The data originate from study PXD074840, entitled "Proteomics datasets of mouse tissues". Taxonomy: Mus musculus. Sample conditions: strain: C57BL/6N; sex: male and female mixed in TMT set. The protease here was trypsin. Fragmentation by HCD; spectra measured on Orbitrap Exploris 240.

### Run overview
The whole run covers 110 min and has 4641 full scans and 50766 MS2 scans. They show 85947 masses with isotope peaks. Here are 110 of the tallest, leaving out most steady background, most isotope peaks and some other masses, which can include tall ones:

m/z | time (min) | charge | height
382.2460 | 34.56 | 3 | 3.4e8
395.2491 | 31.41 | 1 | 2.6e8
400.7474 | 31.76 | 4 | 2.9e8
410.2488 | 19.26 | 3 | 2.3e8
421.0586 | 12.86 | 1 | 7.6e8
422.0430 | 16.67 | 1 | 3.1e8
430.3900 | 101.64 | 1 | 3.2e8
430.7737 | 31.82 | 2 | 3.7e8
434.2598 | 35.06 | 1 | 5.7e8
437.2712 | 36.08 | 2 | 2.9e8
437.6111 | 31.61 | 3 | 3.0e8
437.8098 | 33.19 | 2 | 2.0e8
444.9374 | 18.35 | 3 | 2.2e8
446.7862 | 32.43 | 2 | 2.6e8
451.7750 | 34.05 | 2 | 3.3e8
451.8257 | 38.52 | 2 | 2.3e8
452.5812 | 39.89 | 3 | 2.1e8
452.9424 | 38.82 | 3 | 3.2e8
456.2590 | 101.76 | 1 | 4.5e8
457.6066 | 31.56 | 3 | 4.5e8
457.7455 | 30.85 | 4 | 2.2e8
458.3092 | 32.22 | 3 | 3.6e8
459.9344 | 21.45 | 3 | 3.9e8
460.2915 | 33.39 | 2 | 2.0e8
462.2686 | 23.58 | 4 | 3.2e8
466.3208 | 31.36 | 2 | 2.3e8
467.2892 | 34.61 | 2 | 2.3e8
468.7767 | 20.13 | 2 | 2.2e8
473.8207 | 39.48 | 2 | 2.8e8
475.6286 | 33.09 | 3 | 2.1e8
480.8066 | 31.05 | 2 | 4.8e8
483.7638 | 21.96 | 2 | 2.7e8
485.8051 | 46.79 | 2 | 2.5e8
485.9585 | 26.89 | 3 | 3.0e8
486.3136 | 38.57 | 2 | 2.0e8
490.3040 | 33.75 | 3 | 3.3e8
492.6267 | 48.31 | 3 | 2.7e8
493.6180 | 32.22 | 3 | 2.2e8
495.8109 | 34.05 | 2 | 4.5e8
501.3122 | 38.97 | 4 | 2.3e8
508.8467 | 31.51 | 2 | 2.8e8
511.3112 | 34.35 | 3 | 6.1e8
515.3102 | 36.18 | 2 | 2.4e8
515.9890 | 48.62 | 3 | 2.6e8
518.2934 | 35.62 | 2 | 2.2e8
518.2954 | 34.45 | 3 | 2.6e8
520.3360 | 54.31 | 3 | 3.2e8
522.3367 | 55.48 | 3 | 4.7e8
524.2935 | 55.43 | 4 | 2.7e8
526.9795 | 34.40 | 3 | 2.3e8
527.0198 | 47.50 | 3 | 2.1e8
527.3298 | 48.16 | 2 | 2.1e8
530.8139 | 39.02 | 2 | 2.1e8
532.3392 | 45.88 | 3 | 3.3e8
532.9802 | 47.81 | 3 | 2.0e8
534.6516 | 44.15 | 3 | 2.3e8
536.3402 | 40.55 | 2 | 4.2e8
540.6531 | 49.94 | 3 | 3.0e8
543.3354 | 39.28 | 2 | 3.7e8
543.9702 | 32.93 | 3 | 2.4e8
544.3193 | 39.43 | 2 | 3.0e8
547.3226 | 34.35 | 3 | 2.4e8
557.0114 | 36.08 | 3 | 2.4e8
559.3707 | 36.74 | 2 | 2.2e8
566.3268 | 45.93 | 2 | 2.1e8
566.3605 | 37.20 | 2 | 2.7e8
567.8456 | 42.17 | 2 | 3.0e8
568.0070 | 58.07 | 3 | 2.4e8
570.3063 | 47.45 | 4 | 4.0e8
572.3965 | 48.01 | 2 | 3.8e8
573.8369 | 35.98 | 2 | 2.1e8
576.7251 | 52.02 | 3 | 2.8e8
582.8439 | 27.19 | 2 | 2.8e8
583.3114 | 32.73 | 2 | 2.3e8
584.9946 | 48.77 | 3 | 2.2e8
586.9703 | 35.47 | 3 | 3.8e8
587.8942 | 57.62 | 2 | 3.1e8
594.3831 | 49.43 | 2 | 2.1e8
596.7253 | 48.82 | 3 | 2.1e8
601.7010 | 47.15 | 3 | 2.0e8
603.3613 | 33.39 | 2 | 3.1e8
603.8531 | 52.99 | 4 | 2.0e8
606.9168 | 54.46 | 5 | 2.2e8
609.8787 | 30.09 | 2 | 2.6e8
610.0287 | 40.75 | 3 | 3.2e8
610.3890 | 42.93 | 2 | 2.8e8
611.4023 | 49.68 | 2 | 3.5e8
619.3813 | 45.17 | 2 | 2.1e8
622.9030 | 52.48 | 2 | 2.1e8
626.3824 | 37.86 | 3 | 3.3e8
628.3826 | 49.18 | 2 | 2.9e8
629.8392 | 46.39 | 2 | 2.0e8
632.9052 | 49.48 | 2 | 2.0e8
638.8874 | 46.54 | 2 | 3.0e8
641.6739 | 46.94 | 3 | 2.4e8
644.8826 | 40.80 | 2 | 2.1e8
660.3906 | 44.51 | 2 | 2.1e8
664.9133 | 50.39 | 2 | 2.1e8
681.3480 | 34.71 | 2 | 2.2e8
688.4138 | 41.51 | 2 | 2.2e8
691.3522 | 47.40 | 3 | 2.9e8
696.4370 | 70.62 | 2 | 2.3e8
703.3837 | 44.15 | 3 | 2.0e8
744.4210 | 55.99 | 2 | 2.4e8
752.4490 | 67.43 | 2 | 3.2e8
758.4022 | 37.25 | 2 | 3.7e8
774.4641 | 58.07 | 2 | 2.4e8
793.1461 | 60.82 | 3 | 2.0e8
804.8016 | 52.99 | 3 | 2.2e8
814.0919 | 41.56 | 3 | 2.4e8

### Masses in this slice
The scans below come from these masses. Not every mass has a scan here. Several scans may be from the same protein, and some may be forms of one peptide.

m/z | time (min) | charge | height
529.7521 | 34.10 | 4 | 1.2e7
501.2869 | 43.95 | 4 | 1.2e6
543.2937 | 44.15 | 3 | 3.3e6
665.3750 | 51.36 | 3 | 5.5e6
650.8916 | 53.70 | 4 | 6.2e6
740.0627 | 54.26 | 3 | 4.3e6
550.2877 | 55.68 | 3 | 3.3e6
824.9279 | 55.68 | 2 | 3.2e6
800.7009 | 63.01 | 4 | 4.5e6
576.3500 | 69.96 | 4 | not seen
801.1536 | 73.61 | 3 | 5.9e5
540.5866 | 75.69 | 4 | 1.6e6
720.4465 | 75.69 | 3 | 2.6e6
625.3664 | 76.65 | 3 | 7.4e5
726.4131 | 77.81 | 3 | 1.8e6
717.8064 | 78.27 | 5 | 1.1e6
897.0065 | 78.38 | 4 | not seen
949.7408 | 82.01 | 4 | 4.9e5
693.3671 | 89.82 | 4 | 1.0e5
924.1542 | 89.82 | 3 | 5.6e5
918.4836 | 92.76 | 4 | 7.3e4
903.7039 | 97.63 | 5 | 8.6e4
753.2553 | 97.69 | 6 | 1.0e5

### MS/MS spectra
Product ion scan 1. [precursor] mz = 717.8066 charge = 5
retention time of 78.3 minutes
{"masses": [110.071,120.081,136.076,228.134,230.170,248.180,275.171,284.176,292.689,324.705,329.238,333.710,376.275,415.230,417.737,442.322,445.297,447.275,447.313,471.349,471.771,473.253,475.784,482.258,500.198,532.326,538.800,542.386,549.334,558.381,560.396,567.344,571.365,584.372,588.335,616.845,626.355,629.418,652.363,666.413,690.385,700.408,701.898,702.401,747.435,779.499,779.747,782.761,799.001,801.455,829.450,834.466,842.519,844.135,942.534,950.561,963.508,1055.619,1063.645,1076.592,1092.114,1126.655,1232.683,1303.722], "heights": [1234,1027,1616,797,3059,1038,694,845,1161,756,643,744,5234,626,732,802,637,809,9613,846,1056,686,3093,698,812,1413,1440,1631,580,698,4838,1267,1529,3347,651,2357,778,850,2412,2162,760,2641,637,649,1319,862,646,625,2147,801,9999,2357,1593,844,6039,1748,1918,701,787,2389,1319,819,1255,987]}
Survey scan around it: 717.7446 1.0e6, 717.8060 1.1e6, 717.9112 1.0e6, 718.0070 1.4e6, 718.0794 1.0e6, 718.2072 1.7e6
Peptide: [TMT6plex]-VLEEELLALK[TMT6plex]SPSAEDVAGVLESYHAK[TMT6plex] [99%]
Ions assigned: 829.45 (b5); 447.31 (y2); 942.53 (b6); 376.28 (y1); 584.37 (y3); 230.17 (intact tag); 700.41 (b4); 652.36 (y10^2); 1076.59 (y7); 616.85 (y9^2); 834.47 (y5); 799.00 (b10^2); 963.51 (y6); 542.39 (ALK[TMT6plex] internal); 136.08 (Y immonium); 842.52 (b11^2); 571.37 (b3); 538.80 (y7^2); 747.44 (y4); 1092.11 (b16^2); 567.34 (y3-NH3); 1232.68 (y9); 110.07 (H immonium); 292.69 (y3^2); 1303.72 (y10); 629.42 (ALK[TMT6plex]S internal); 471.35 (LK[TMT6plex] internal); 284.18 (y3-NH3^2); 844.14 (y20^3); 1126.66 (b8); 500.20 (PSAED internal); 442.32 (b2); 801.46 (a5); 228.13 (VAG internal); 417.74 (y5^2); 1055.62 (b7); 482.26 (y6^2); 558.38 (LK[TMT6plex]S internal); 473.25 (y6-H2O^2); 588.34 (y8^2); 702.40 (y11^2+i); 329.24 (b1); 701.90 (y11^2); 445.30 (K[TMT6plex]S internal); 782.76 (y18^3)

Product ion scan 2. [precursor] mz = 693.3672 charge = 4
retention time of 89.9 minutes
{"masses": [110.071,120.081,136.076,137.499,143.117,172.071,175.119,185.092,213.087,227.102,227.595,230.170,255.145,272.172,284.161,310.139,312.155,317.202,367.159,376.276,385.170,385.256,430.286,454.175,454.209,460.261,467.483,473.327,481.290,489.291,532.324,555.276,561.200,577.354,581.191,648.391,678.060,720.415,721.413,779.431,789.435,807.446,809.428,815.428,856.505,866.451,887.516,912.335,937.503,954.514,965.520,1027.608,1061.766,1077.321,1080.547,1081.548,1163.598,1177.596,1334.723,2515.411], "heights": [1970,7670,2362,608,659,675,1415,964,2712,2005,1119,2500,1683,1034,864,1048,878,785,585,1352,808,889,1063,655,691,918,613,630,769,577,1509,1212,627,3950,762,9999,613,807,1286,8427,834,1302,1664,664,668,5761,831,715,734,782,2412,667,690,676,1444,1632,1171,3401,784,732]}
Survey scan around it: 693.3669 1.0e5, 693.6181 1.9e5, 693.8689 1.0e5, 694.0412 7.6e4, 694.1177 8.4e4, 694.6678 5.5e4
Peptide: [TMT6plex]-SLFAMPETGIGLFPDVGGGYFLPR [99%]
Ions assigned: 648.39 (b4); 779.43 (b5); 120.08 (F immonium); 866.45 (y8); 577.35 (b3); 1177.60 (y11); 213.09 (PD internal); 230.17 (intact tag); 965.52 (y9); 136.08 (Y immonium); 227.10 (PE internal); 255.15 (y2-NH3); 809.43 (y7); 1081.55 (y10+i); 532.32 (y4); 1080.55 (y10); 175.12 (y1); 555.28 (PETGIG internal); 1163.60 (b9); 430.29 (b2); 272.17 (y2); 185.09 (PD-CO internal); 385.26 (y3); 312.16 (PDV internal); 385.17 (PETG internal); 317.20 (b1); 172.07 (GGG internal)

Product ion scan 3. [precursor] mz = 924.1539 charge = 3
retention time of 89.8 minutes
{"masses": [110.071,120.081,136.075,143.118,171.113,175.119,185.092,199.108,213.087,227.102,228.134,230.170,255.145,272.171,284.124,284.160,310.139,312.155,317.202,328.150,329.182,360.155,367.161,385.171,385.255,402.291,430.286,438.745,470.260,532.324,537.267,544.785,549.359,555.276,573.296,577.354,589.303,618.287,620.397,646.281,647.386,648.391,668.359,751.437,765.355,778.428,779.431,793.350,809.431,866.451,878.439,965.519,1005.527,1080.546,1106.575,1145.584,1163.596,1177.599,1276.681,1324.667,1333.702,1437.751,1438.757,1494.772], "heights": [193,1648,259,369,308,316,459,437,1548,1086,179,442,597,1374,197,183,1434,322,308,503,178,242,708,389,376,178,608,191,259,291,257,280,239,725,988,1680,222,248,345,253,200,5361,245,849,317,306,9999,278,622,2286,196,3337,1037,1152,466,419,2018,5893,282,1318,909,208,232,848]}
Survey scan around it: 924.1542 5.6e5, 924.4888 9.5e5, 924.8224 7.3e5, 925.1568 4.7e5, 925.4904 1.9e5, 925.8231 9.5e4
Same neutral mass as scan 2, in a different charge state and at about the same time. Shared peaks include that scan's y2, y3, y4, y7, y8, y9, y10 and y11.
Peptide: [TMT6plex]-SLFAMPETGIGLFPDVGGGYFLPR [99%]
Ions assigned: 779.43 (b5); 1177.60 (y11); 648.39 (b4); 965.52 (y9); 866.45 (y8); 1163.60 (b9); 577.35 (b3); 120.08 (F immonium); 213.09 (PD internal); 310.14 (PET-H2O internal); 272.17 (y2); 1324.67 (y12); 1080.55 (y10); 227.10 (PE internal); 1005.53 (b7); 1333.70 (b11); 751.44 (a5); 1494.77 (y14); 555.28 (PETGIG internal); 809.43 (y7); 430.29 (b2); 255.15 (y2-NH3); 328.15 (PET internal); 1106.58 (b8); 185.09 (PD-CO internal); 230.17 (intact tag); 199.11 (PE-CO internal); 1145.58 (b9-H2O); 385.17 (PETG internal); 385.26 (y3); 143.12 (GI-CO internal); 620.40 (a4); 312.16 (PDV internal); 175.12 (y1); 171.11 (GI internal); 317.20 (b1); 532.32 (y4); 1276.68 (b10); 136.08 (Y immonium); 360.16 (FPD internal); 549.36 (a3); 1438.76 (y13+i); 589.30 (y11^2); 1437.75 (y13); 228.13 (GIG internal); 402.29 (a2); 329.18 (TGIG internal)

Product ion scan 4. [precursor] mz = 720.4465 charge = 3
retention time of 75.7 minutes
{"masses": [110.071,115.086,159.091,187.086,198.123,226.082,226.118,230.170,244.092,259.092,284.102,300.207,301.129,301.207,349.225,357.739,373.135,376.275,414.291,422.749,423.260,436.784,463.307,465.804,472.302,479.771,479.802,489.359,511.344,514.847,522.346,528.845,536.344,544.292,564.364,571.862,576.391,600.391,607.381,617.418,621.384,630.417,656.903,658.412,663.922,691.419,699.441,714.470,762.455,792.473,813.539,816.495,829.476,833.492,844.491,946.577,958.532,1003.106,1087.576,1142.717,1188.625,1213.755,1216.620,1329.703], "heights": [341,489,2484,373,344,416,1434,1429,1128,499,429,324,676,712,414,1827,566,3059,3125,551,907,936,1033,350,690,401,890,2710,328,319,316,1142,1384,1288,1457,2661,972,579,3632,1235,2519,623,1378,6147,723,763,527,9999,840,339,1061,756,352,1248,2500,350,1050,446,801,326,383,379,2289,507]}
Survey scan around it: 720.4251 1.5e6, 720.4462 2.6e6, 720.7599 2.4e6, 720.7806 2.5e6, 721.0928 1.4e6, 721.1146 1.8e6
Peptide: [TMT6plex]-EK[TMT6plex]EILAAIAADLSK[TMT6plex] [99%]
Ions assigned: 607.38 (b7^2); 376.28 (y1); 571.86 (b6^2); 230.17 (intact tag); 536.34 (b5^2); 833.49 (y6); 463.31 (y2); 576.39 (y3); 423.26 (b3^2); 479.80 (b4^2); 762.46 (y5); 691.42 (y4); 663.92 (b8^2); 600.39 (K[TMT6plex]EI internal); 699.44 (b9^2); 1213.76 (b7); 946.58 (y7); 792.47 (b11^2); 1142.72 (b6)

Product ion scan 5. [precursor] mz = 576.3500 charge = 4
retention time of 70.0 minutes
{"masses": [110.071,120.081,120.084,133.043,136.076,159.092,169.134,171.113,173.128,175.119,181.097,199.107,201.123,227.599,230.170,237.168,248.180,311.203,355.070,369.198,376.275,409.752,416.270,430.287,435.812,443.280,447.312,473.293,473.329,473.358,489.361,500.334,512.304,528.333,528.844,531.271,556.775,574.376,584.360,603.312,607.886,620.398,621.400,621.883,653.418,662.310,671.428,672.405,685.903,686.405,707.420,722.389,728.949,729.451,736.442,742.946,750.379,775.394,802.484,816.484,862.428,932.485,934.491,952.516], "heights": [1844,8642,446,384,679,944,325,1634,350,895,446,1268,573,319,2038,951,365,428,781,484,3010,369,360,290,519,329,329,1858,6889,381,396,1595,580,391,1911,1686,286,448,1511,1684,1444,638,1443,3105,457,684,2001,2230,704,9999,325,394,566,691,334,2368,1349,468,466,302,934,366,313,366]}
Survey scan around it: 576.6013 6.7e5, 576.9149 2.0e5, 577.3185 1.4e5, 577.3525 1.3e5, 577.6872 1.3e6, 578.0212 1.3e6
Peptide: [TMT6plex]-IGK[TMT6plex]LEGWELFPTPK[TMT6plex] [99%]
Ions assigned: 686.41 (b8^2); 120.08 (F immonium); 473.33 (y2); 621.88 (b7^2); 376.28 (y1); 742.95 (b9^2); 230.17 (intact tag); 671.43 (y4); 528.84 (b6^2); 171.11 (PT-CO internal); 500.33 (b5^2); 199.11 (PT internal); 237.17 (y2^2); 159.09 (W immonium); 435.81 (b4^2); 653.42 (y4-H2O); 574.38 (y3); 181.10 (PT-H2O internal); 409.75 (y5^2); 816.48 (b10^2)

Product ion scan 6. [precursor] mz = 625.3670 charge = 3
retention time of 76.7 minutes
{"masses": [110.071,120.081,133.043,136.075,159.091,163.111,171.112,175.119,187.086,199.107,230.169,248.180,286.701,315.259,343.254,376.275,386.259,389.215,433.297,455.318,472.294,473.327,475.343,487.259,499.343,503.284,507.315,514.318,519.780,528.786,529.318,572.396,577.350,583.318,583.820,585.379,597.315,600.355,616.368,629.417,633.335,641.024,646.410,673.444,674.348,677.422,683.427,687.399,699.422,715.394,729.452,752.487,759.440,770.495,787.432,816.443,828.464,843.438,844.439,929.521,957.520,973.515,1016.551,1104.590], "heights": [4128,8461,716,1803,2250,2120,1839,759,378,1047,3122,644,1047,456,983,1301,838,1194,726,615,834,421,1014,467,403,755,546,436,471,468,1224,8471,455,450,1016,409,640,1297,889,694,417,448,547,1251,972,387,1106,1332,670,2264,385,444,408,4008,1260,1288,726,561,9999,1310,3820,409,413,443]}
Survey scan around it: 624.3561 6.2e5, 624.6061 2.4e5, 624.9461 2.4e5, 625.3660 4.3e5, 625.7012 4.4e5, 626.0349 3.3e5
Peptide: [TMT6plex]-LEGWELFPTPK[TMT6plex]V [99%]
Ions assigned: 844.44 (b5); 572.40 (y3); 120.08 (F immonium); 770.50 (y5); 957.52 (b6); 230.17 (intact tag); 715.39 (b4); 159.09 (W immonium); 171.11 (PT-CO internal); 687.40 (a4); 929.52 (a6); 816.44 (a5); 673.44 (y4); 529.32 (b3); 286.70 (y3^2); 199.11 (PT internal); 475.34 (y2); 343.25 (b1); 472.29 (b2); 455.32 (PK[TMT6plex] internal); 507.32 (y7-NH3^2); 315.26 (a1); 752.49 (y5-H2O); 1104.59 (b7)

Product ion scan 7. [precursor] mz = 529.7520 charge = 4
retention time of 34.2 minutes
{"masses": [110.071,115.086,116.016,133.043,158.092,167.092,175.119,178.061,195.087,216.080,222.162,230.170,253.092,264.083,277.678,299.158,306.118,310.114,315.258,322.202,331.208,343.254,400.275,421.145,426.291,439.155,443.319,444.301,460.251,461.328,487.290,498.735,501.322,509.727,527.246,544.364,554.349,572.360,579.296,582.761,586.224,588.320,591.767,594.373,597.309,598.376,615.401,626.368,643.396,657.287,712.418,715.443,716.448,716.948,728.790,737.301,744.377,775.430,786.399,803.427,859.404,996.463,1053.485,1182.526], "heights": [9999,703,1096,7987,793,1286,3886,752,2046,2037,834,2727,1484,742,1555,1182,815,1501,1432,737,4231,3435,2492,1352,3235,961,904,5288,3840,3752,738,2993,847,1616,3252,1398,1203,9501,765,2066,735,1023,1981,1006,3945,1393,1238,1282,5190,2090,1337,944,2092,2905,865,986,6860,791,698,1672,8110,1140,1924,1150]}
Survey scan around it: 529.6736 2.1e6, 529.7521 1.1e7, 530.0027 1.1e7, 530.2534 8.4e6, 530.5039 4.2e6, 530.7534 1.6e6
Peptide: [TMT6plex]-ITQAC[Carbamidomethyl]MEGHDFHEGVR [99%]
Ions assigned: 110.07 (H immonium); 572.36 (b3); 859.40 (y7); 133.04 (C(cam) immonium); 744.38 (y6); 444.30 (b2); 643.40 (b4); 331.21 (y3); 597.31 (y5); 175.12 (y1); 460.25 (y4); 343.25 (b1); 527.25 (y9^2); 426.29 (b2-H2O); 498.74 (y8^2); 230.17 (intact tag); 657.29 (y11^2); 582.76 (y10-H2O^2); 195.09 (GH internal); 591.77 (y10^2); 1053.49 (y9); 803.43 (b5); 310.11 (GHD internal); 253.09 (HD internal); 315.26 (a1); 544.36 (a3); 167.09 (GH-CO internal); 626.37 (b4-NH3); 615.40 (a4); 554.35 (b3-H2O); 299.16 (y5^2); 1182.53 (y10); 996.46 (y8); 737.30 (y12^2); 439.16 (EGHD internal); 728.79 (y12-NH3^2); 158.09 (y1-NH3); 775.43 (a5); 579.30 (y5-H2O); 786.40 (b5-NH3)

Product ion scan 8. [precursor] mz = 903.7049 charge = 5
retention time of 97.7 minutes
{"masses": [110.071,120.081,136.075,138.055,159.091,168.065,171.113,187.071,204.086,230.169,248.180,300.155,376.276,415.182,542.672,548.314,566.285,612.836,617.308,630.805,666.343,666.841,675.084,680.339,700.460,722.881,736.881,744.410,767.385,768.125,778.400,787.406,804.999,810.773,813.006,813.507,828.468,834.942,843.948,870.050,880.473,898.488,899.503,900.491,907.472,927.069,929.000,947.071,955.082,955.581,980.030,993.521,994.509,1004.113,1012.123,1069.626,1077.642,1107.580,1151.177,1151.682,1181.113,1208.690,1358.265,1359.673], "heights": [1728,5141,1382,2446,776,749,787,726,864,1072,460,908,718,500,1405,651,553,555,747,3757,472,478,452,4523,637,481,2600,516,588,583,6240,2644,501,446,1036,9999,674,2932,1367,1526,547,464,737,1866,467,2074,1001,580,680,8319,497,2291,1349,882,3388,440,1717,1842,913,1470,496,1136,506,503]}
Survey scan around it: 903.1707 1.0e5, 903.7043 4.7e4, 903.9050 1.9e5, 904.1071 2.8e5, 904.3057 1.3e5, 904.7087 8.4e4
Peptide: [TMT6plex]-SELNAYSHEVITILGEIDFMLGNLPELASARPAK[TMT6plex]K[TMT6plex] [99%]
Ions assigned: 813.51 (y11^2); 955.58 (y14^2); 778.40 (b12-H2O^2); 120.08 (F immonium); 680.34 (b10^2); 630.81 (b9^2); 1012.12 (y15^2); 834.94 (b13-H2O^2); 787.41 (b12^2); 736.88 (b11^2); 993.52 (b16^2); 927.07 (y13^2); 900.49 (b14^2); 1107.58 (b18^2); 110.07 (H immonium); 1077.64 (y16^2); 870.05 (y12^2); 1151.68 (y17^2+i); 542.67 (y11^3); 136.08 (Y immonium); 843.95 (b13^2); 994.51 (b7); 1208.69 (y18^2); 230.17 (intact tag); 929.00 (b15^2); 1151.18 (y17^2); 300.16 (LGE internal); 171.11 (LG internal); 187.07 (GE internal); 376.28 (y1); 700.46 (y9^2); 947.07 (y14-NH3^2); 566.29 (b8^2); 744.41 (b5); 1358.27 (y21^2); 1359.67 (b10); 805.00 (y11-NH3^2); 415.18 (GEID internal); 1181.11 (b19^2); 907.47 (b6); 675.08 (y15^3)

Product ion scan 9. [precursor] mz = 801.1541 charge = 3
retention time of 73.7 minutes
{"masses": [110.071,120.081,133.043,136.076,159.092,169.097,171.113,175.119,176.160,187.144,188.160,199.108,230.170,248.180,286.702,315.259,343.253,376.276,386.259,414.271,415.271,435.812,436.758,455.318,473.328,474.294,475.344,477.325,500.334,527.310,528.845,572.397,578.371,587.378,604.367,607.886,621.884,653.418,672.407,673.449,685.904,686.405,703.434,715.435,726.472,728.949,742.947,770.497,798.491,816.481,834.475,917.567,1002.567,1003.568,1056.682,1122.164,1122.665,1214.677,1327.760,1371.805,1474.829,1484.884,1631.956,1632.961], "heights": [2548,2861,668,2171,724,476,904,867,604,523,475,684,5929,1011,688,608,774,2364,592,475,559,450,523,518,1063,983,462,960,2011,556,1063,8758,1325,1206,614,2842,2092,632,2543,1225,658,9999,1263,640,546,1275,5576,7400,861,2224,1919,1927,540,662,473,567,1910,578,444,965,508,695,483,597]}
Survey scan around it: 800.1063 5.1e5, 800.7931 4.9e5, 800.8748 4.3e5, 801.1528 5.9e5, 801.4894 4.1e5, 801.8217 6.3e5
Compared with scan 5, the neutral mass is about 99.07 Da heavier. Shared peaks include that scan's b4^2, b5^2, b6^2, b7^2, b8^2, b9^2 and b10^2. Shifted by that mass, divided by the ion's charge: scan 5's y1 to 475.34 (y2 here), y2 to 572.40 (y3 here), y2^2 to 286.70 (y3^2 here), y3 to 673.45 (y4 here), y4 to 770.50 (y5 here).
Peptide: [TMT6plex]-IGK[TMT6plex]LEGWELFPTPK[TMT6plex]V [99%]
Ions assigned: 686.41 (b8^2); 572.40 (y3); 770.50 (y5); 230.17 (intact tag); 742.95 (b9^2); 120.08 (F immonium); 816.48 (b10^2); 621.88 (b7^2); 500.33 (b5^2); 917.57 (y6); 673.45 (y4); 528.85 (b6^2); 1371.81 (b8); 171.11 (PT-CO internal); 343.25 (b1); 159.09 (W immonium); 1484.88 (b9); 286.70 (y3^2); 199.11 (PT internal); 653.42 (PTPK[TMT6plex] internal); 315.26 (a1); 1632.96 (b10+i); 455.32 (PK[TMT6plex] internal); 1631.96 (b10); 1056.68 (b6); 475.34 (y2); 435.81 (b4^2); 1327.76 (y9-H2O)

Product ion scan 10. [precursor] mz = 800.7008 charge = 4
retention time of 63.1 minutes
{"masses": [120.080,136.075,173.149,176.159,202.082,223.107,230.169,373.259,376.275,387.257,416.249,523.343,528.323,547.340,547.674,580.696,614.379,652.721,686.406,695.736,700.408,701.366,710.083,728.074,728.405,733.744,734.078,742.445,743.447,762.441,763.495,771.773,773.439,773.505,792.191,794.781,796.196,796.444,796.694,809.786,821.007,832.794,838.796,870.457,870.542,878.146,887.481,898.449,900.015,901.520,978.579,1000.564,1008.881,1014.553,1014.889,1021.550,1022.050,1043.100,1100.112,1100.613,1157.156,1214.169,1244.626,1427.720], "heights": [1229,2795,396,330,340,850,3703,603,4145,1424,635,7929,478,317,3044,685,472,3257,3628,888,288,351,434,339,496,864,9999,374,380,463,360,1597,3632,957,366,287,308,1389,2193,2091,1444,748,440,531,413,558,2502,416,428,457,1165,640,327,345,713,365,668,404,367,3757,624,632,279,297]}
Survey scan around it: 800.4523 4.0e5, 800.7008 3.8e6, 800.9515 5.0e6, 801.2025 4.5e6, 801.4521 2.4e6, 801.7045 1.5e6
Peptide: [TMT6plex]-WK[TMT6plex]PANLK[TMT6plex]DVTDEDLNSYFK[TMT6plex] [99%]
Ions assigned: 734.08 (b13^3); 523.34 (y2); 376.28 (y1); 1100.61 (b13^2); 230.17 (intact tag); 773.44 (y4); 686.41 (y3); 652.72 (b11^3); 547.67 (b8^3); 136.08 (Y immonium); 887.48 (y5); 796.69 (parent-NH3^4+i); 809.79 (b15^3); 771.77 (b14^3); 821.01 (b8^2); 387.26 (b2^2); 796.44 (parent-NH3^4); 120.08 (F immonium); 978.58 (b11^2); 773.51 (b2); 695.74 (b12^3); 580.70 (b9^3); 1000.56 (y6); 416.25 (b1); 1214.17 (b15^2); 1157.16 (b14^2); 870.46 (y5-NH3); 528.32 (b5^2); 614.38 (b10^3); 838.80 (b16^3); 870.54 (b9^2); 1043.10 (b12^2); 763.50 (b7^2); 202.08 (NS internal); 796.20 (parent-H2O^4); 1244.63 (y8)

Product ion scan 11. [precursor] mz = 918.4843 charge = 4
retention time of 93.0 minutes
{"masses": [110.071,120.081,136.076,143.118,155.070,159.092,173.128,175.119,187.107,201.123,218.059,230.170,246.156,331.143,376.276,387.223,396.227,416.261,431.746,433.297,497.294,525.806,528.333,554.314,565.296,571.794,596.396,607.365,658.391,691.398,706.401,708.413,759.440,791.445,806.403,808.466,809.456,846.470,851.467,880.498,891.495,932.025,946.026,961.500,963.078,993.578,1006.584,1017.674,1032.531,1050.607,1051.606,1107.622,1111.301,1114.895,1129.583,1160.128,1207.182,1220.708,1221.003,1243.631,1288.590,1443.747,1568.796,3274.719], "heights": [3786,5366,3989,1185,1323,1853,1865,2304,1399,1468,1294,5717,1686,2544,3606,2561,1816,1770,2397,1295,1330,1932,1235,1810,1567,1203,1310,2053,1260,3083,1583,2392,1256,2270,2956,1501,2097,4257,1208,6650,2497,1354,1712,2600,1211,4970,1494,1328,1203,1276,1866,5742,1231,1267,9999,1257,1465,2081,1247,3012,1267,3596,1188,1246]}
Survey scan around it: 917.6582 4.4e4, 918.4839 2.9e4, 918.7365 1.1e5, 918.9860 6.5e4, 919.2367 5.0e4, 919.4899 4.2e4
Peptide: [TMT6plex]-TYITTALGGIC[Carbamidomethyl]GIIGSAYSVSLNPADSTLEAVAR [99%]
Ions assigned: 1129.58 (y11); 880.50 (b6); 1107.62 (b9); 230.17 (intact tag); 993.58 (b7); 846.47 (y8); 136.08 (Y immonium); 1443.75 (y14); 1243.63 (y12); 961.50 (y9); 387.22 (ITTA internal); 331.14 (GIC[Carbamidomethyl] internal); 708.41 (b4); 175.12 (y1); 791.45 (b5-H2O); 809.46 (b5); 1220.71 (b10); 607.37 (b3); 173.13 (SL-CO internal); 416.26 (y4); 246.16 (y2); 565.30 (y11^2); 201.12 (SL internal); 187.11 (SV internal); 218.06 (C[Carbamidomethyl]G internal); 1050.61 (b8); 658.39 (y6); 759.44 (y7); 1032.53 (y10)

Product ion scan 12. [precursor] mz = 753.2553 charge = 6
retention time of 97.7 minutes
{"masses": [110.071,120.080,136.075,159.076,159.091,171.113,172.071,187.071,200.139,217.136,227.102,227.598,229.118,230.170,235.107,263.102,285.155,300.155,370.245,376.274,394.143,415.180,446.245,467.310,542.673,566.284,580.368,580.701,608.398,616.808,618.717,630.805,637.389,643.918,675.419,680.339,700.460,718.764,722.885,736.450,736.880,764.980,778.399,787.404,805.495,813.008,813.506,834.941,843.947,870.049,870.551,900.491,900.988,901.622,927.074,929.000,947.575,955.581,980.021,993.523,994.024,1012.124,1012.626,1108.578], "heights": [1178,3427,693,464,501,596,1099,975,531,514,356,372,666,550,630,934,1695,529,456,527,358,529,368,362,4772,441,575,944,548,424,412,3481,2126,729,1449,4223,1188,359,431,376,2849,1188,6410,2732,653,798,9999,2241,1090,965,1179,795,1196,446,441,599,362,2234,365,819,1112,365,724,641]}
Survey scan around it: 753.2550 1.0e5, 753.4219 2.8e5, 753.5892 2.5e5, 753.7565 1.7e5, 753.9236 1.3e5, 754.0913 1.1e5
The same neutral mass as scan 8, at another charge and at about the same time. Recurring here: scan 8's y1, y9^2, y11^2, y11^3, y12^2, y13^2, y14^2 and y15^2.
Peptide: [TMT6plex]-SELNAYSHEVITILGEIDFMLGNLPELASARPAK[TMT6plex]K[TMT6plex] [99%]
Ions assigned: 813.51 (y11^2); 778.40 (b12-H2O^2); 542.67 (y11^3); 680.34 (b10^2); 630.81 (b9^2); 120.08 (F immonium); 736.88 (b11^2); 787.40 (b12^2); 834.94 (b13-H2O^2); 955.58 (y14^2); 637.39 (y14^3); 285.16 (LGN internal); 900.99 (b14^2+i); 700.46 (y9^2); 764.98 (y10^2); 870.55 (y12^2+i); 110.07 (H immonium); 994.02 (b16^2+i); 172.07 (GN internal); 843.95 (b13^2); 187.07 (GE internal); 870.05 (y12^2); 580.70 (y12^3+i); 263.10 (DF internal); 993.52 (b16^2); 900.49 (b14^2); 643.92 (y8^2); 1012.63 (y15^2+i); 136.08 (Y immonium); 229.12 (EV internal); 235.11 (AY internal); 929.00 (b15^2); 171.11 (LG internal); 580.37 (y12^3); 230.17 (intact tag); 608.40 (y7^2); 300.16 (LGE internal); 415.18 (GEID internal); 376.27 (y1); 159.08 (AS internal); 901.62 (y4); 566.28 (b8^2); 927.07 (y13^2); 446.25 (b2); 1012.12 (y15^2); 467.31 (y9^3); 718.76 (y16^3); 394.14 (DFM internal); 227.10 (PE internal)

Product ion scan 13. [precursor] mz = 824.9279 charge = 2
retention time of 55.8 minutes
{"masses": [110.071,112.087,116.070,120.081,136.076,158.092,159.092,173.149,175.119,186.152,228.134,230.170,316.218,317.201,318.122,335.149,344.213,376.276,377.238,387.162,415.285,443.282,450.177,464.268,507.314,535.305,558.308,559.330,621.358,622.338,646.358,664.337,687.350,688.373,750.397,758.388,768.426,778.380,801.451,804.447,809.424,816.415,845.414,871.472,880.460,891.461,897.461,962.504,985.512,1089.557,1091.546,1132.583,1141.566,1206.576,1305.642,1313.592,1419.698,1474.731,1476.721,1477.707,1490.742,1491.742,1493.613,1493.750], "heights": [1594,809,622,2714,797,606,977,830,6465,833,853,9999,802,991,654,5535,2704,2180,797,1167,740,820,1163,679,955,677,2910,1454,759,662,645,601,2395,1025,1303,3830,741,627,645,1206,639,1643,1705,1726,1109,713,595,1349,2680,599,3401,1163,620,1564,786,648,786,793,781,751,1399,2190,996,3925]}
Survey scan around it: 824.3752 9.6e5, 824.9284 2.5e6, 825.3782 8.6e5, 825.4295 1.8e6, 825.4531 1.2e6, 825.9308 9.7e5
Peptide: [TMT6plex]-NVDEAINFINDR [99%]
Ions assigned: 230.17 (intact tag); 175.12 (y1); 758.39 (b5); 1091.55 (y9); 558.31 (b3); 120.08 (F immonium); 344.21 (b1); 985.51 (b7); 687.35 (b4); 871.47 (b6); 816.42 (parent-NH3^2); 1206.58 (y10); 962.50 (y8); 387.16 (y3-NH3); 1132.58 (b8); 228.13 (IN internal); 443.28 (b2); 112.09 (R-NH3 immonium); 316.22 (a1); 1474.73 (b11); 1305.64 (y11); 415.29 (a2); 891.46 (y7); 778.38 (y6); 158.09 (y1-NH3); 664.34 (y5)
Further peaks fit a co-eluting peptide: [TMT6plex]-FSASQFWDDC[Carbamidomethyl]R (2+), giving 335.15 (y2); 450.18 (y3); 464.27 (b2); 535.31 (b3); 622.34 (b4); 750.40 (b5); 897.46 (b6); 1313.59 (b9)

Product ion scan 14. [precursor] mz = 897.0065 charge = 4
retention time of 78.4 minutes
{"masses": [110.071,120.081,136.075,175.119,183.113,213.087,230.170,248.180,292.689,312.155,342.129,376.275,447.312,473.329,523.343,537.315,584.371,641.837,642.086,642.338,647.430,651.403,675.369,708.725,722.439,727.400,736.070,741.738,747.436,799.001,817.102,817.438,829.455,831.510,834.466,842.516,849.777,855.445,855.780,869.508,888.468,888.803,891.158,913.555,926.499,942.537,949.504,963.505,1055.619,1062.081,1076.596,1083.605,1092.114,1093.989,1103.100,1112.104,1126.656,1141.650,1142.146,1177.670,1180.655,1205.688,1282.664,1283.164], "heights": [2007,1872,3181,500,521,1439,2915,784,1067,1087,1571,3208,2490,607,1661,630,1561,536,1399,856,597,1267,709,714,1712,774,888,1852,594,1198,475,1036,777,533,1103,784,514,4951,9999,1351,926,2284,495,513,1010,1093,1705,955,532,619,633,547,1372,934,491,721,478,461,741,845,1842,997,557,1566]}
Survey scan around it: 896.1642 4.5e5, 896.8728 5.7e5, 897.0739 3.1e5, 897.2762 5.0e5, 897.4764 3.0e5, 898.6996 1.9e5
The same neutral mass as scan 1, in a different charge state and at about the same time. Shared peaks include that scan's y1, y2, y3, y3^2, y4, y5, y6 and y7.
Peptide: [TMT6plex]-VLEEELLALK[TMT6plex]SPSAEDVAGVLESYHAK[TMT6plex] [99%]
Ions assigned: 376.28 (y1); 136.08 (Y immonium); 230.17 (intact tag); 447.31 (y2); 110.07 (H immonium); 584.37 (y3); 1092.11 (b16^2); 799.00 (b10^2); 834.47 (y5); 942.54 (b6); 292.69 (y3^2); 817.44 (y5-NH3); 1205.69 (b19^2); 963.51 (y6); 842.52 (b11^2); 829.46 (b5); 1142.15 (b17^2+i); 1076.60 (y7); 747.44 (y4); 1083.61 (b16-NH3^2); 1055.62 (b7); 1126.66 (b8); 1141.65 (b17^2)
Further peaks fit a co-eluting peptide: [TMT6plex]-ELEK[TMT6plex]DLIDRHGEEVTPEDVLSAAMYPDVFAQFK[TMT6plex] (5+), giving 523.34 (y2); 651.40 (y3); 722.44 (y4); 869.51 (y5); 1180.66 (y8)

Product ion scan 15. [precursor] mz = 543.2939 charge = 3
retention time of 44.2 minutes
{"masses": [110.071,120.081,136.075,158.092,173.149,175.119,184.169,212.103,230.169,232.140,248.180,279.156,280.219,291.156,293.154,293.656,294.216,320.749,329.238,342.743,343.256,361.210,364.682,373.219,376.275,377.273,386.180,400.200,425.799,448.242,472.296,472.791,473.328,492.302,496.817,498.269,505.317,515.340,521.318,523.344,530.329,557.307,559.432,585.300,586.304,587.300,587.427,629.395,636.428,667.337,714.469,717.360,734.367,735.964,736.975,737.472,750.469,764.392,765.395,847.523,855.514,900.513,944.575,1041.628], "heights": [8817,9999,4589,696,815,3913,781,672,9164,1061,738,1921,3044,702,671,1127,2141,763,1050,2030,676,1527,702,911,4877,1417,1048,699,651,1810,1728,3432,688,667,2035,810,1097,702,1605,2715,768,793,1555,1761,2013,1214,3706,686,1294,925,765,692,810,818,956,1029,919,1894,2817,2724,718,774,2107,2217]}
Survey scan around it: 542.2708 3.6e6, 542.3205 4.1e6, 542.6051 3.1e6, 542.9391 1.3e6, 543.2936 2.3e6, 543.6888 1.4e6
Peptide: [TMT6plex]-MHTEAAEVLLER [85%]
Ions assigned: 230.17 (intact tag); 110.07 (H immonium); 175.12 (y1); 361.21 (b1); 498.27 (b2); 900.51 (y8); 530.33 (y4); 291.16 (b3-H2O^2); 364.68 (b4^2); 400.20 (b5^2); 158.09 (y1-NH3); 629.40 (y5)

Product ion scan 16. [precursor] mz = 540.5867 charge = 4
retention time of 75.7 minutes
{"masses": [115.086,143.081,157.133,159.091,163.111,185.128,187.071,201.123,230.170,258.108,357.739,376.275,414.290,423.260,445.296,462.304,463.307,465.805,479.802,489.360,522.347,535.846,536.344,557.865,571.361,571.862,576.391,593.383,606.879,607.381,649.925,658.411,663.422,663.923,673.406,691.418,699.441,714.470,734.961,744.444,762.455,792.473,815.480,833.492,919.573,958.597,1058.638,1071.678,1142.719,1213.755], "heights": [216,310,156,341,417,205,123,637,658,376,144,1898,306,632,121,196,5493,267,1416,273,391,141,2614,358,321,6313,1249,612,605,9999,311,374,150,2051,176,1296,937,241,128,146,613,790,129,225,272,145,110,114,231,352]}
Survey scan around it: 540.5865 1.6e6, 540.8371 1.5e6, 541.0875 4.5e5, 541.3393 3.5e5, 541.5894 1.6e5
Same neutral mass as scan 4, at another charge and at about the same time. Shared peaks include that scan's b9^2, b11^2, y1, y2, y3, y4, y5 and y6.
Peptide: [TMT6plex]-EK[TMT6plex]EILAAIAADLSK[TMT6plex] [98%]
Ions assigned: 607.38 (b7^2); 571.86 (b6^2); 463.31 (y2); 536.34 (b5^2); 663.92 (b8^2); 376.28 (y1); 479.80 (b4^2); 691.42 (y4); 576.39 (y3); 699.44 (b9^2); 792.47 (b11^2); 230.17 (intact tag); 201.12 (LS internal); 423.26 (b3^2); 762.46 (y5); 258.11 (AAD internal); 1213.76 (b7); 143.08 (AA internal); 1142.72 (b6); 833.49 (y6); 115.09 (AA-CO internal); 185.13 (LA internal); 673.41 (y4-H2O); 157.13 (LA-CO internal); 744.44 (y5-H2O); 958.60 (b4); 815.48 (y6-H2O); 734.96 (b10^2); 187.07 (AD internal); 445.30 (y2-H2O); 1071.68 (b5)

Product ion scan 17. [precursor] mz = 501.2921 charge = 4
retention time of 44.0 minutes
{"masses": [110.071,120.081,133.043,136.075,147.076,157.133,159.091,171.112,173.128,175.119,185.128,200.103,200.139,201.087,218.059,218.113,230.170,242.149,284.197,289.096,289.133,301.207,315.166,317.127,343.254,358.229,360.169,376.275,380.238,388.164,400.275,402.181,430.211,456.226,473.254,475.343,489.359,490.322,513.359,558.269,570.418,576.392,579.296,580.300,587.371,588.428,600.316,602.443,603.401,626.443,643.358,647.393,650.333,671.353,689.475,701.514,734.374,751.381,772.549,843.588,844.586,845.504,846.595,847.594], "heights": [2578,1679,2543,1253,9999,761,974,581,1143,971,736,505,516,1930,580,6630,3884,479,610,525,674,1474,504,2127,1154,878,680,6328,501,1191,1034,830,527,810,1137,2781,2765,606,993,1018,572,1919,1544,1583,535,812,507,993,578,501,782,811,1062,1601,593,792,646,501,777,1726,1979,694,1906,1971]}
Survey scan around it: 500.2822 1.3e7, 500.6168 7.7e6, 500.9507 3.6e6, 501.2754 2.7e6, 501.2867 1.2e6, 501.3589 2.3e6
Peptide: [TMT6plex]-AGIATHFVDSEK[TMT6plex]LR [60%]
Ions assigned: 230.17 (intact tag); 110.07 (H immonium); 120.08 (F immonium); 301.21 (b1); 175.12 (y1); 358.23 (b2)
Further peaks fit a co-eluting peptide: [TMT6plex]-AYDATC[Carbamidomethyl]LVK[TMT6plex] (3+), giving 376.28 (y1); 475.34 (y2); 579.30 (b3); 588.43 (y3); 650.33 (b4); 751.38 (b5)

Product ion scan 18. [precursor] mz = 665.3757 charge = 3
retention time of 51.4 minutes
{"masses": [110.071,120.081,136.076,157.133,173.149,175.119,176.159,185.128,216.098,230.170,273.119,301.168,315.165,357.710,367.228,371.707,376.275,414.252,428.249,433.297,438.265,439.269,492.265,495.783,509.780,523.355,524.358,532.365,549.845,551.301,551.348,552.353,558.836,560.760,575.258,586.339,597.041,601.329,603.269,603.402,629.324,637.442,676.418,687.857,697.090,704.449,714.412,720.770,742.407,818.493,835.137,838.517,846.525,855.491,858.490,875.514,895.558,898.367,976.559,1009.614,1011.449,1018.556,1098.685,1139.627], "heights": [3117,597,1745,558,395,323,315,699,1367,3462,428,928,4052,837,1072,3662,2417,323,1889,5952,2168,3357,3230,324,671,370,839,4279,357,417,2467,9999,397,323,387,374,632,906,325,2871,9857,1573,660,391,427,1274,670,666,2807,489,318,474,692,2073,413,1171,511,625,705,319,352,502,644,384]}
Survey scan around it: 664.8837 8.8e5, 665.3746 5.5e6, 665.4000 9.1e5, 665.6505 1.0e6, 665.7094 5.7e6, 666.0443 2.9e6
Peptide: [TMT6plex]-FDHILYTGNTAVGK[TMT6plex] [99%]
Ions assigned: 629.32 (b3); 433.30 (y2); 532.37 (y3); 315.17 (b3^2); 371.71 (b4^2); 230.17 (intact tag); 492.27 (b2); 110.07 (H immonium); 603.40 (y4); 742.41 (b4); 376.28 (y1); 438.27 (y7^2); 855.49 (b5); 428.25 (b5^2); 136.08 (Y immonium); 216.10 (NT internal); 704.45 (y5); 875.51 (y7); 601.33 (a3); 976.56 (y8); 509.78 (b6^2); 714.41 (a4); 120.08 (F immonium); 1018.56 (b6); 818.49 (y6); 273.12 (TGN internal); 551.30 (b7-H2O^2); 858.49 (y7-NH3); 1139.63 (y9)

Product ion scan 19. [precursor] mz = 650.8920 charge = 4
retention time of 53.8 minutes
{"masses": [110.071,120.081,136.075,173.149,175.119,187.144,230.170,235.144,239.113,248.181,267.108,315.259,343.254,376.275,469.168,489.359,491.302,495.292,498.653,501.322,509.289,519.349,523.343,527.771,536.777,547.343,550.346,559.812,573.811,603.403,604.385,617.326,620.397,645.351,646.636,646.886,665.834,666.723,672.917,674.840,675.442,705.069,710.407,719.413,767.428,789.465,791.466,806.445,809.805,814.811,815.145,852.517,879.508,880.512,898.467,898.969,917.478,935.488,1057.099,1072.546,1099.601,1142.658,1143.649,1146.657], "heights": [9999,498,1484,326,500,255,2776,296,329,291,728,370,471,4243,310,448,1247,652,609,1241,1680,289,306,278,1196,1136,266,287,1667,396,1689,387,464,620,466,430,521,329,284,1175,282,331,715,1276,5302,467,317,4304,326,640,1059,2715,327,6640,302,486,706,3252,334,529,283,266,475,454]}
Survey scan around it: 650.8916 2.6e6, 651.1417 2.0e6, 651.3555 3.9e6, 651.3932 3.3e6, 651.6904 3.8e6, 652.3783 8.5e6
Peptide: [TMT6plex]-IK[TMT6plex]ETVK[TMT6plex]DFYGENIK[TMT6plex] [99%]
Ions assigned: 376.28 (y1); 230.17 (intact tag); 136.08 (Y immonium); 501.32 (b7^3); 120.08 (F immonium); 343.25 (b1); 789.47 (y5); 646.64 (parent-NH3^4); 489.36 (y2); 646.89 (parent-NH3^4+i); 603.40 (y3); 315.26 (a1); 666.72 (b11^3); 1099.60 (y7); 550.35 (b8^3)
Further peaks fit a co-eluting peptide: [TMT6plex]-LGFYGLHESDLDK[TMT6plex] (3+), giving 491.30 (y2); 547.34 (b3); 604.39 (y3); 710.41 (b4); 719.41 (y4); 767.43 (b5); 806.45 (y5); 880.51 (b6); 935.49 (y6); 1072.55 (y7)

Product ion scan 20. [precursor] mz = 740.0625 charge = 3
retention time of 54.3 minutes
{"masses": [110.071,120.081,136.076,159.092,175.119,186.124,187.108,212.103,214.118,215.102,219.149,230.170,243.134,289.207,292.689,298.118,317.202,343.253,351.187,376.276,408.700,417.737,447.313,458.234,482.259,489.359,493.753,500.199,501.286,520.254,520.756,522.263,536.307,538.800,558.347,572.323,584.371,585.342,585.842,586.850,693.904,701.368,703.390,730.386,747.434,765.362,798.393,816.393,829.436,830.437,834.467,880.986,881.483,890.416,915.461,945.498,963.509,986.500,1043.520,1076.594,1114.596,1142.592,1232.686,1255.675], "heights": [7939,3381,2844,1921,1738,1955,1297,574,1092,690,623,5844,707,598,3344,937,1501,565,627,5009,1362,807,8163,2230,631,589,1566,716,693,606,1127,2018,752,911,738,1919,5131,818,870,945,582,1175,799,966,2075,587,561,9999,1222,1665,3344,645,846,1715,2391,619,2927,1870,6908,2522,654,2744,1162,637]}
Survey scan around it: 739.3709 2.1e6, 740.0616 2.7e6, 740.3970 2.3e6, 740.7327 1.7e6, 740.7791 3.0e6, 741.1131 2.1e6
Relative to scan 1, the neutral mass is about 1366.83 Da lighter. Shared peaks include that scan's y4, y5, y5^2, y6, y6^2, y7, y7^2 and y9.
Peptide: [TMT6plex]-SPSAEDVAGVLESYHAK[TMT6plex] [99%]
Ions assigned: 816.39 (b6); 447.31 (y2); 110.07 (H immonium); 1043.52 (b9); 230.17 (intact tag); 584.37 (y3); 376.28 (y1); 292.69 (y3^2); 834.47 (y5); 963.51 (y6); 136.08 (Y immonium); 1142.59 (b10); 1076.59 (y7); 915.46 (b7); 747.43 (y4); 572.32 (b4); 986.50 (b8); 317.20 (b1); 187.11 (DV-CO internal); 701.37 (b5); 1232.69 (y9); 538.80 (y7^2); 417.74 (y5^2); 500.20 (PSAED internal); 243.13 (LE internal); 501.29 (b3); 215.10 (DV internal); 1114.60 (a10); 1255.68 (b11); 482.26 (y6^2); 945.50 (y6-H2O); 289.21 (a1)

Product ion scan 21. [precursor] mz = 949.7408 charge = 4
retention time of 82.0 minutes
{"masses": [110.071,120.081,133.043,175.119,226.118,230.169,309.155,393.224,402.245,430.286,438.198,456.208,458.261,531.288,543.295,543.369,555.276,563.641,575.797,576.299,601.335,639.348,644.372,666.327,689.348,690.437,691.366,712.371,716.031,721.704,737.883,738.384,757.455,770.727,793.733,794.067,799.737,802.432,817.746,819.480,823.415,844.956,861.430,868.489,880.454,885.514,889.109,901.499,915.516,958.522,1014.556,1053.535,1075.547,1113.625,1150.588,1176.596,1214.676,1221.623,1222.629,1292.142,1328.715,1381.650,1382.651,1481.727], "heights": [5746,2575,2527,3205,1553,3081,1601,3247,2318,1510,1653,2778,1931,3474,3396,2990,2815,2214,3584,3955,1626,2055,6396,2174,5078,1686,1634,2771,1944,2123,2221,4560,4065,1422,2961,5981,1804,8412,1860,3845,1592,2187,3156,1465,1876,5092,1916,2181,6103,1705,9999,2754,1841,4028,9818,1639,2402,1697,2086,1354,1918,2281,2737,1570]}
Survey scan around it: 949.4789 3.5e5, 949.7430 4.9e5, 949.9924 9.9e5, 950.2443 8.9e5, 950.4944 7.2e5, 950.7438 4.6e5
Peptide: [TMT6plex]-SIIFEEHMDK[TMT6plex]INSC[Carbamidomethyl]FSANTVEQIIENLR [99%]
Ions assigned: 1014.56 (y8); 644.37 (y5); 110.07 (H immonium); 885.51 (y7); 757.46 (y6); 1113.63 (y9); 819.48 (b5); 531.29 (y4); 543.30 (b7^2); 175.12 (y1); 861.43 (b18^3); 230.17 (intact tag); 543.37 (b3); 120.08 (F immonium); 133.04 (C(cam) immonium); 1214.68 (y10); 402.25 (y3); 563.64 (b10^3); 844.96 (b10^2); 901.50 (b11^2); 666.33 (b9^2); 721.70 (b14^3); 639.35 (b12^3); 1328.72 (y11); 799.74 (b16^3); 958.52 (b12^2); 690.44 (b4); 601.34 (b11^3); 823.42 (b17^3); 430.29 (b2); 868.49 (y7-NH3); 770.73 (b15^3)

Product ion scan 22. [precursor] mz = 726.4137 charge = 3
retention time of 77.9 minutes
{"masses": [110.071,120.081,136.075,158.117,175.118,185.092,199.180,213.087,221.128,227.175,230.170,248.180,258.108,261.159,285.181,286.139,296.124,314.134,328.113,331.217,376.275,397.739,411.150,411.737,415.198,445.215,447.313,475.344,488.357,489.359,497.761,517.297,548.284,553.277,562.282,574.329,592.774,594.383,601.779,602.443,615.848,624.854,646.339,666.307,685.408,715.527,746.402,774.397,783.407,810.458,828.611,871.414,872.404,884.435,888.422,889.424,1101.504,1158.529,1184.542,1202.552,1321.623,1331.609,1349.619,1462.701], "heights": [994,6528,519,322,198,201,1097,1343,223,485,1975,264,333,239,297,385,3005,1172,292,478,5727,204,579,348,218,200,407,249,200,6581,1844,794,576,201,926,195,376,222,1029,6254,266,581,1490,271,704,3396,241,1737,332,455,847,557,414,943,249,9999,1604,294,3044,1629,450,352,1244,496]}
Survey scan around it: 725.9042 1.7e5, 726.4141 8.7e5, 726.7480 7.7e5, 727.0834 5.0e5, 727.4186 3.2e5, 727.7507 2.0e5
Peptide: [TMT6plex]-TWEQDPDTFLIIIK[TMT6plex] [99%]
Ions assigned: 889.42 (b5); 489.36 (y2); 120.08 (F immonium); 602.44 (y3); 376.28 (y1); 715.53 (y4); 1184.54 (b8-H2O); 296.12 (PDT-H2O internal); 230.17 (intact tag); 774.40 (b4); 1202.55 (b8); 1101.50 (b7); 646.34 (b3); 213.09 (DP internal); 1349.62 (b9); 314.13 (PDT internal); 199.18 (LI-CO internal); 828.61 (y5); 517.30 (b2); 871.41 (b5-H2O); 1462.70 (b10); 227.18 (LI internal); 331.22 (b1); 1321.62 (a9); 872.40 (b5-NH3); 1331.61 (b9-H2O); 258.11 (EQ internal); 328.11 (DPD internal); 746.40 (a4); 261.16 (FL internal); 185.09 (DP-CO internal)

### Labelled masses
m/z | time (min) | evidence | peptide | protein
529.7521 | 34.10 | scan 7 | [TMT6plex]-ITQAC[Carbamidomethyl]MEGHDFHEGVR | Hibch
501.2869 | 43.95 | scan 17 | [TMT6plex]-AGIATHFVDSEK[TMT6plex]LR (uncertain) | Hibch, if the peptide is right
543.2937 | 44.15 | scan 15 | [TMT6plex]-MHTEAAEVLLER | Hibch
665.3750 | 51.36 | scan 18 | [TMT6plex]-FDHILYTGNTAVGK[TMT6plex] | Aldh3a2
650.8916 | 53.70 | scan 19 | [TMT6plex]-IK[TMT6plex]ETVK[TMT6plex]DFYGENIK[TMT6plex] | Aldh3a2
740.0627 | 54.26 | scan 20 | [TMT6plex]-SPSAEDVAGVLESYHAK[TMT6plex] | Hibch
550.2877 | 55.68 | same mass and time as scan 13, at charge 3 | [TMT6plex]-NVDEAINFINDR | Aldh3a2
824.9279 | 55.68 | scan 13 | [TMT6plex]-NVDEAINFINDR | Aldh3a2
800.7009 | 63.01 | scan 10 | [TMT6plex]-WK[TMT6plex]PANLK[TMT6plex]DVTDEDLNSYFK[TMT6plex] | Hibch
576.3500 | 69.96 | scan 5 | [TMT6plex]-IGK[TMT6plex]LEGWELFPTPK[TMT6plex] | Ndufa11
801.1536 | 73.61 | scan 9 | [TMT6plex]-IGK[TMT6plex]LEGWELFPTPK[TMT6plex]V | Ndufa11
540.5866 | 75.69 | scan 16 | [TMT6plex]-EK[TMT6plex]EILAAIAADLSK[TMT6plex] | Aldh3a2
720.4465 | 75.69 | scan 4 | [TMT6plex]-EK[TMT6plex]EILAAIAADLSK[TMT6plex] | Aldh3a2
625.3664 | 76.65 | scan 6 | [TMT6plex]-LEGWELFPTPK[TMT6plex]V | Ndufa11
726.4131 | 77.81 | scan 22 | [TMT6plex]-TWEQDPDTFLIIIK[TMT6plex] | Hibch
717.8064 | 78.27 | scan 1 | [TMT6plex]-VLEEELLALK[TMT6plex]SPSAEDVAGVLESYHAK[TMT6plex] | Hibch
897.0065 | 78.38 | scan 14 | [TMT6plex]-VLEEELLALK[TMT6plex]SPSAEDVAGVLESYHAK[TMT6plex] | Hibch
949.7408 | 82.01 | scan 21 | [TMT6plex]-SIIFEEHMDK[TMT6plex]INSC[Carbamidomethyl]FSANTVEQIIENLR | Hibch
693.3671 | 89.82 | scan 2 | [TMT6plex]-SLFAMPETGIGLFPDVGGGYFLPR | Hibch
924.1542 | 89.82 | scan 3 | [TMT6plex]-SLFAMPETGIGLFPDVGGGYFLPR | Hibch
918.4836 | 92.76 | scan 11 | [TMT6plex]-TYITTALGGIC[Carbamidomethyl]GIIGSAYSVSLNPADSTLEAVAR | a variant or close relative of Ndufa11
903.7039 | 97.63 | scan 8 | [TMT6plex]-SELNAYSHEVITILGEIDFMLGNLPELASARPAK[TMT6plex]K[TMT6plex] | Aldh3a2
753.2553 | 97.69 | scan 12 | [TMT6plex]-SELNAYSHEVITILGEIDFMLGNLPELASARPAK[TMT6plex]K[TMT6plex] | Aldh3a2

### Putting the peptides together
- Scans 1, 2, 3, 7, 10, 14, 15, 20, 21 and 22: 8 peptides of 3-hydroxyisobutyryl-CoA hydrolase, mitochondrial (Hibch, Q8QZS1). These scans cover residues 30-41, 73-86, 162-185, 223-249, 257-284, 331-346 and 358-376 of its 385 residues. Scan 17 may belong here too.
- Scans 4, 8, 12, 13, 16, 18 and 19: 5 peptides of Aldehyde dehydrogenase family 3 member A2 (Aldh3a2, P47740). These scans cover residues 38-86, 178-191, 261-274 and 344-355 of its 484 residues.
- Scans 5, 6, 9 and 11: 4 peptides of NADH dehydrogenase [ubiquinone] 1 alpha subcomplex subunit 11 (Ndufa11, Q9D8B4) or of its close relatives.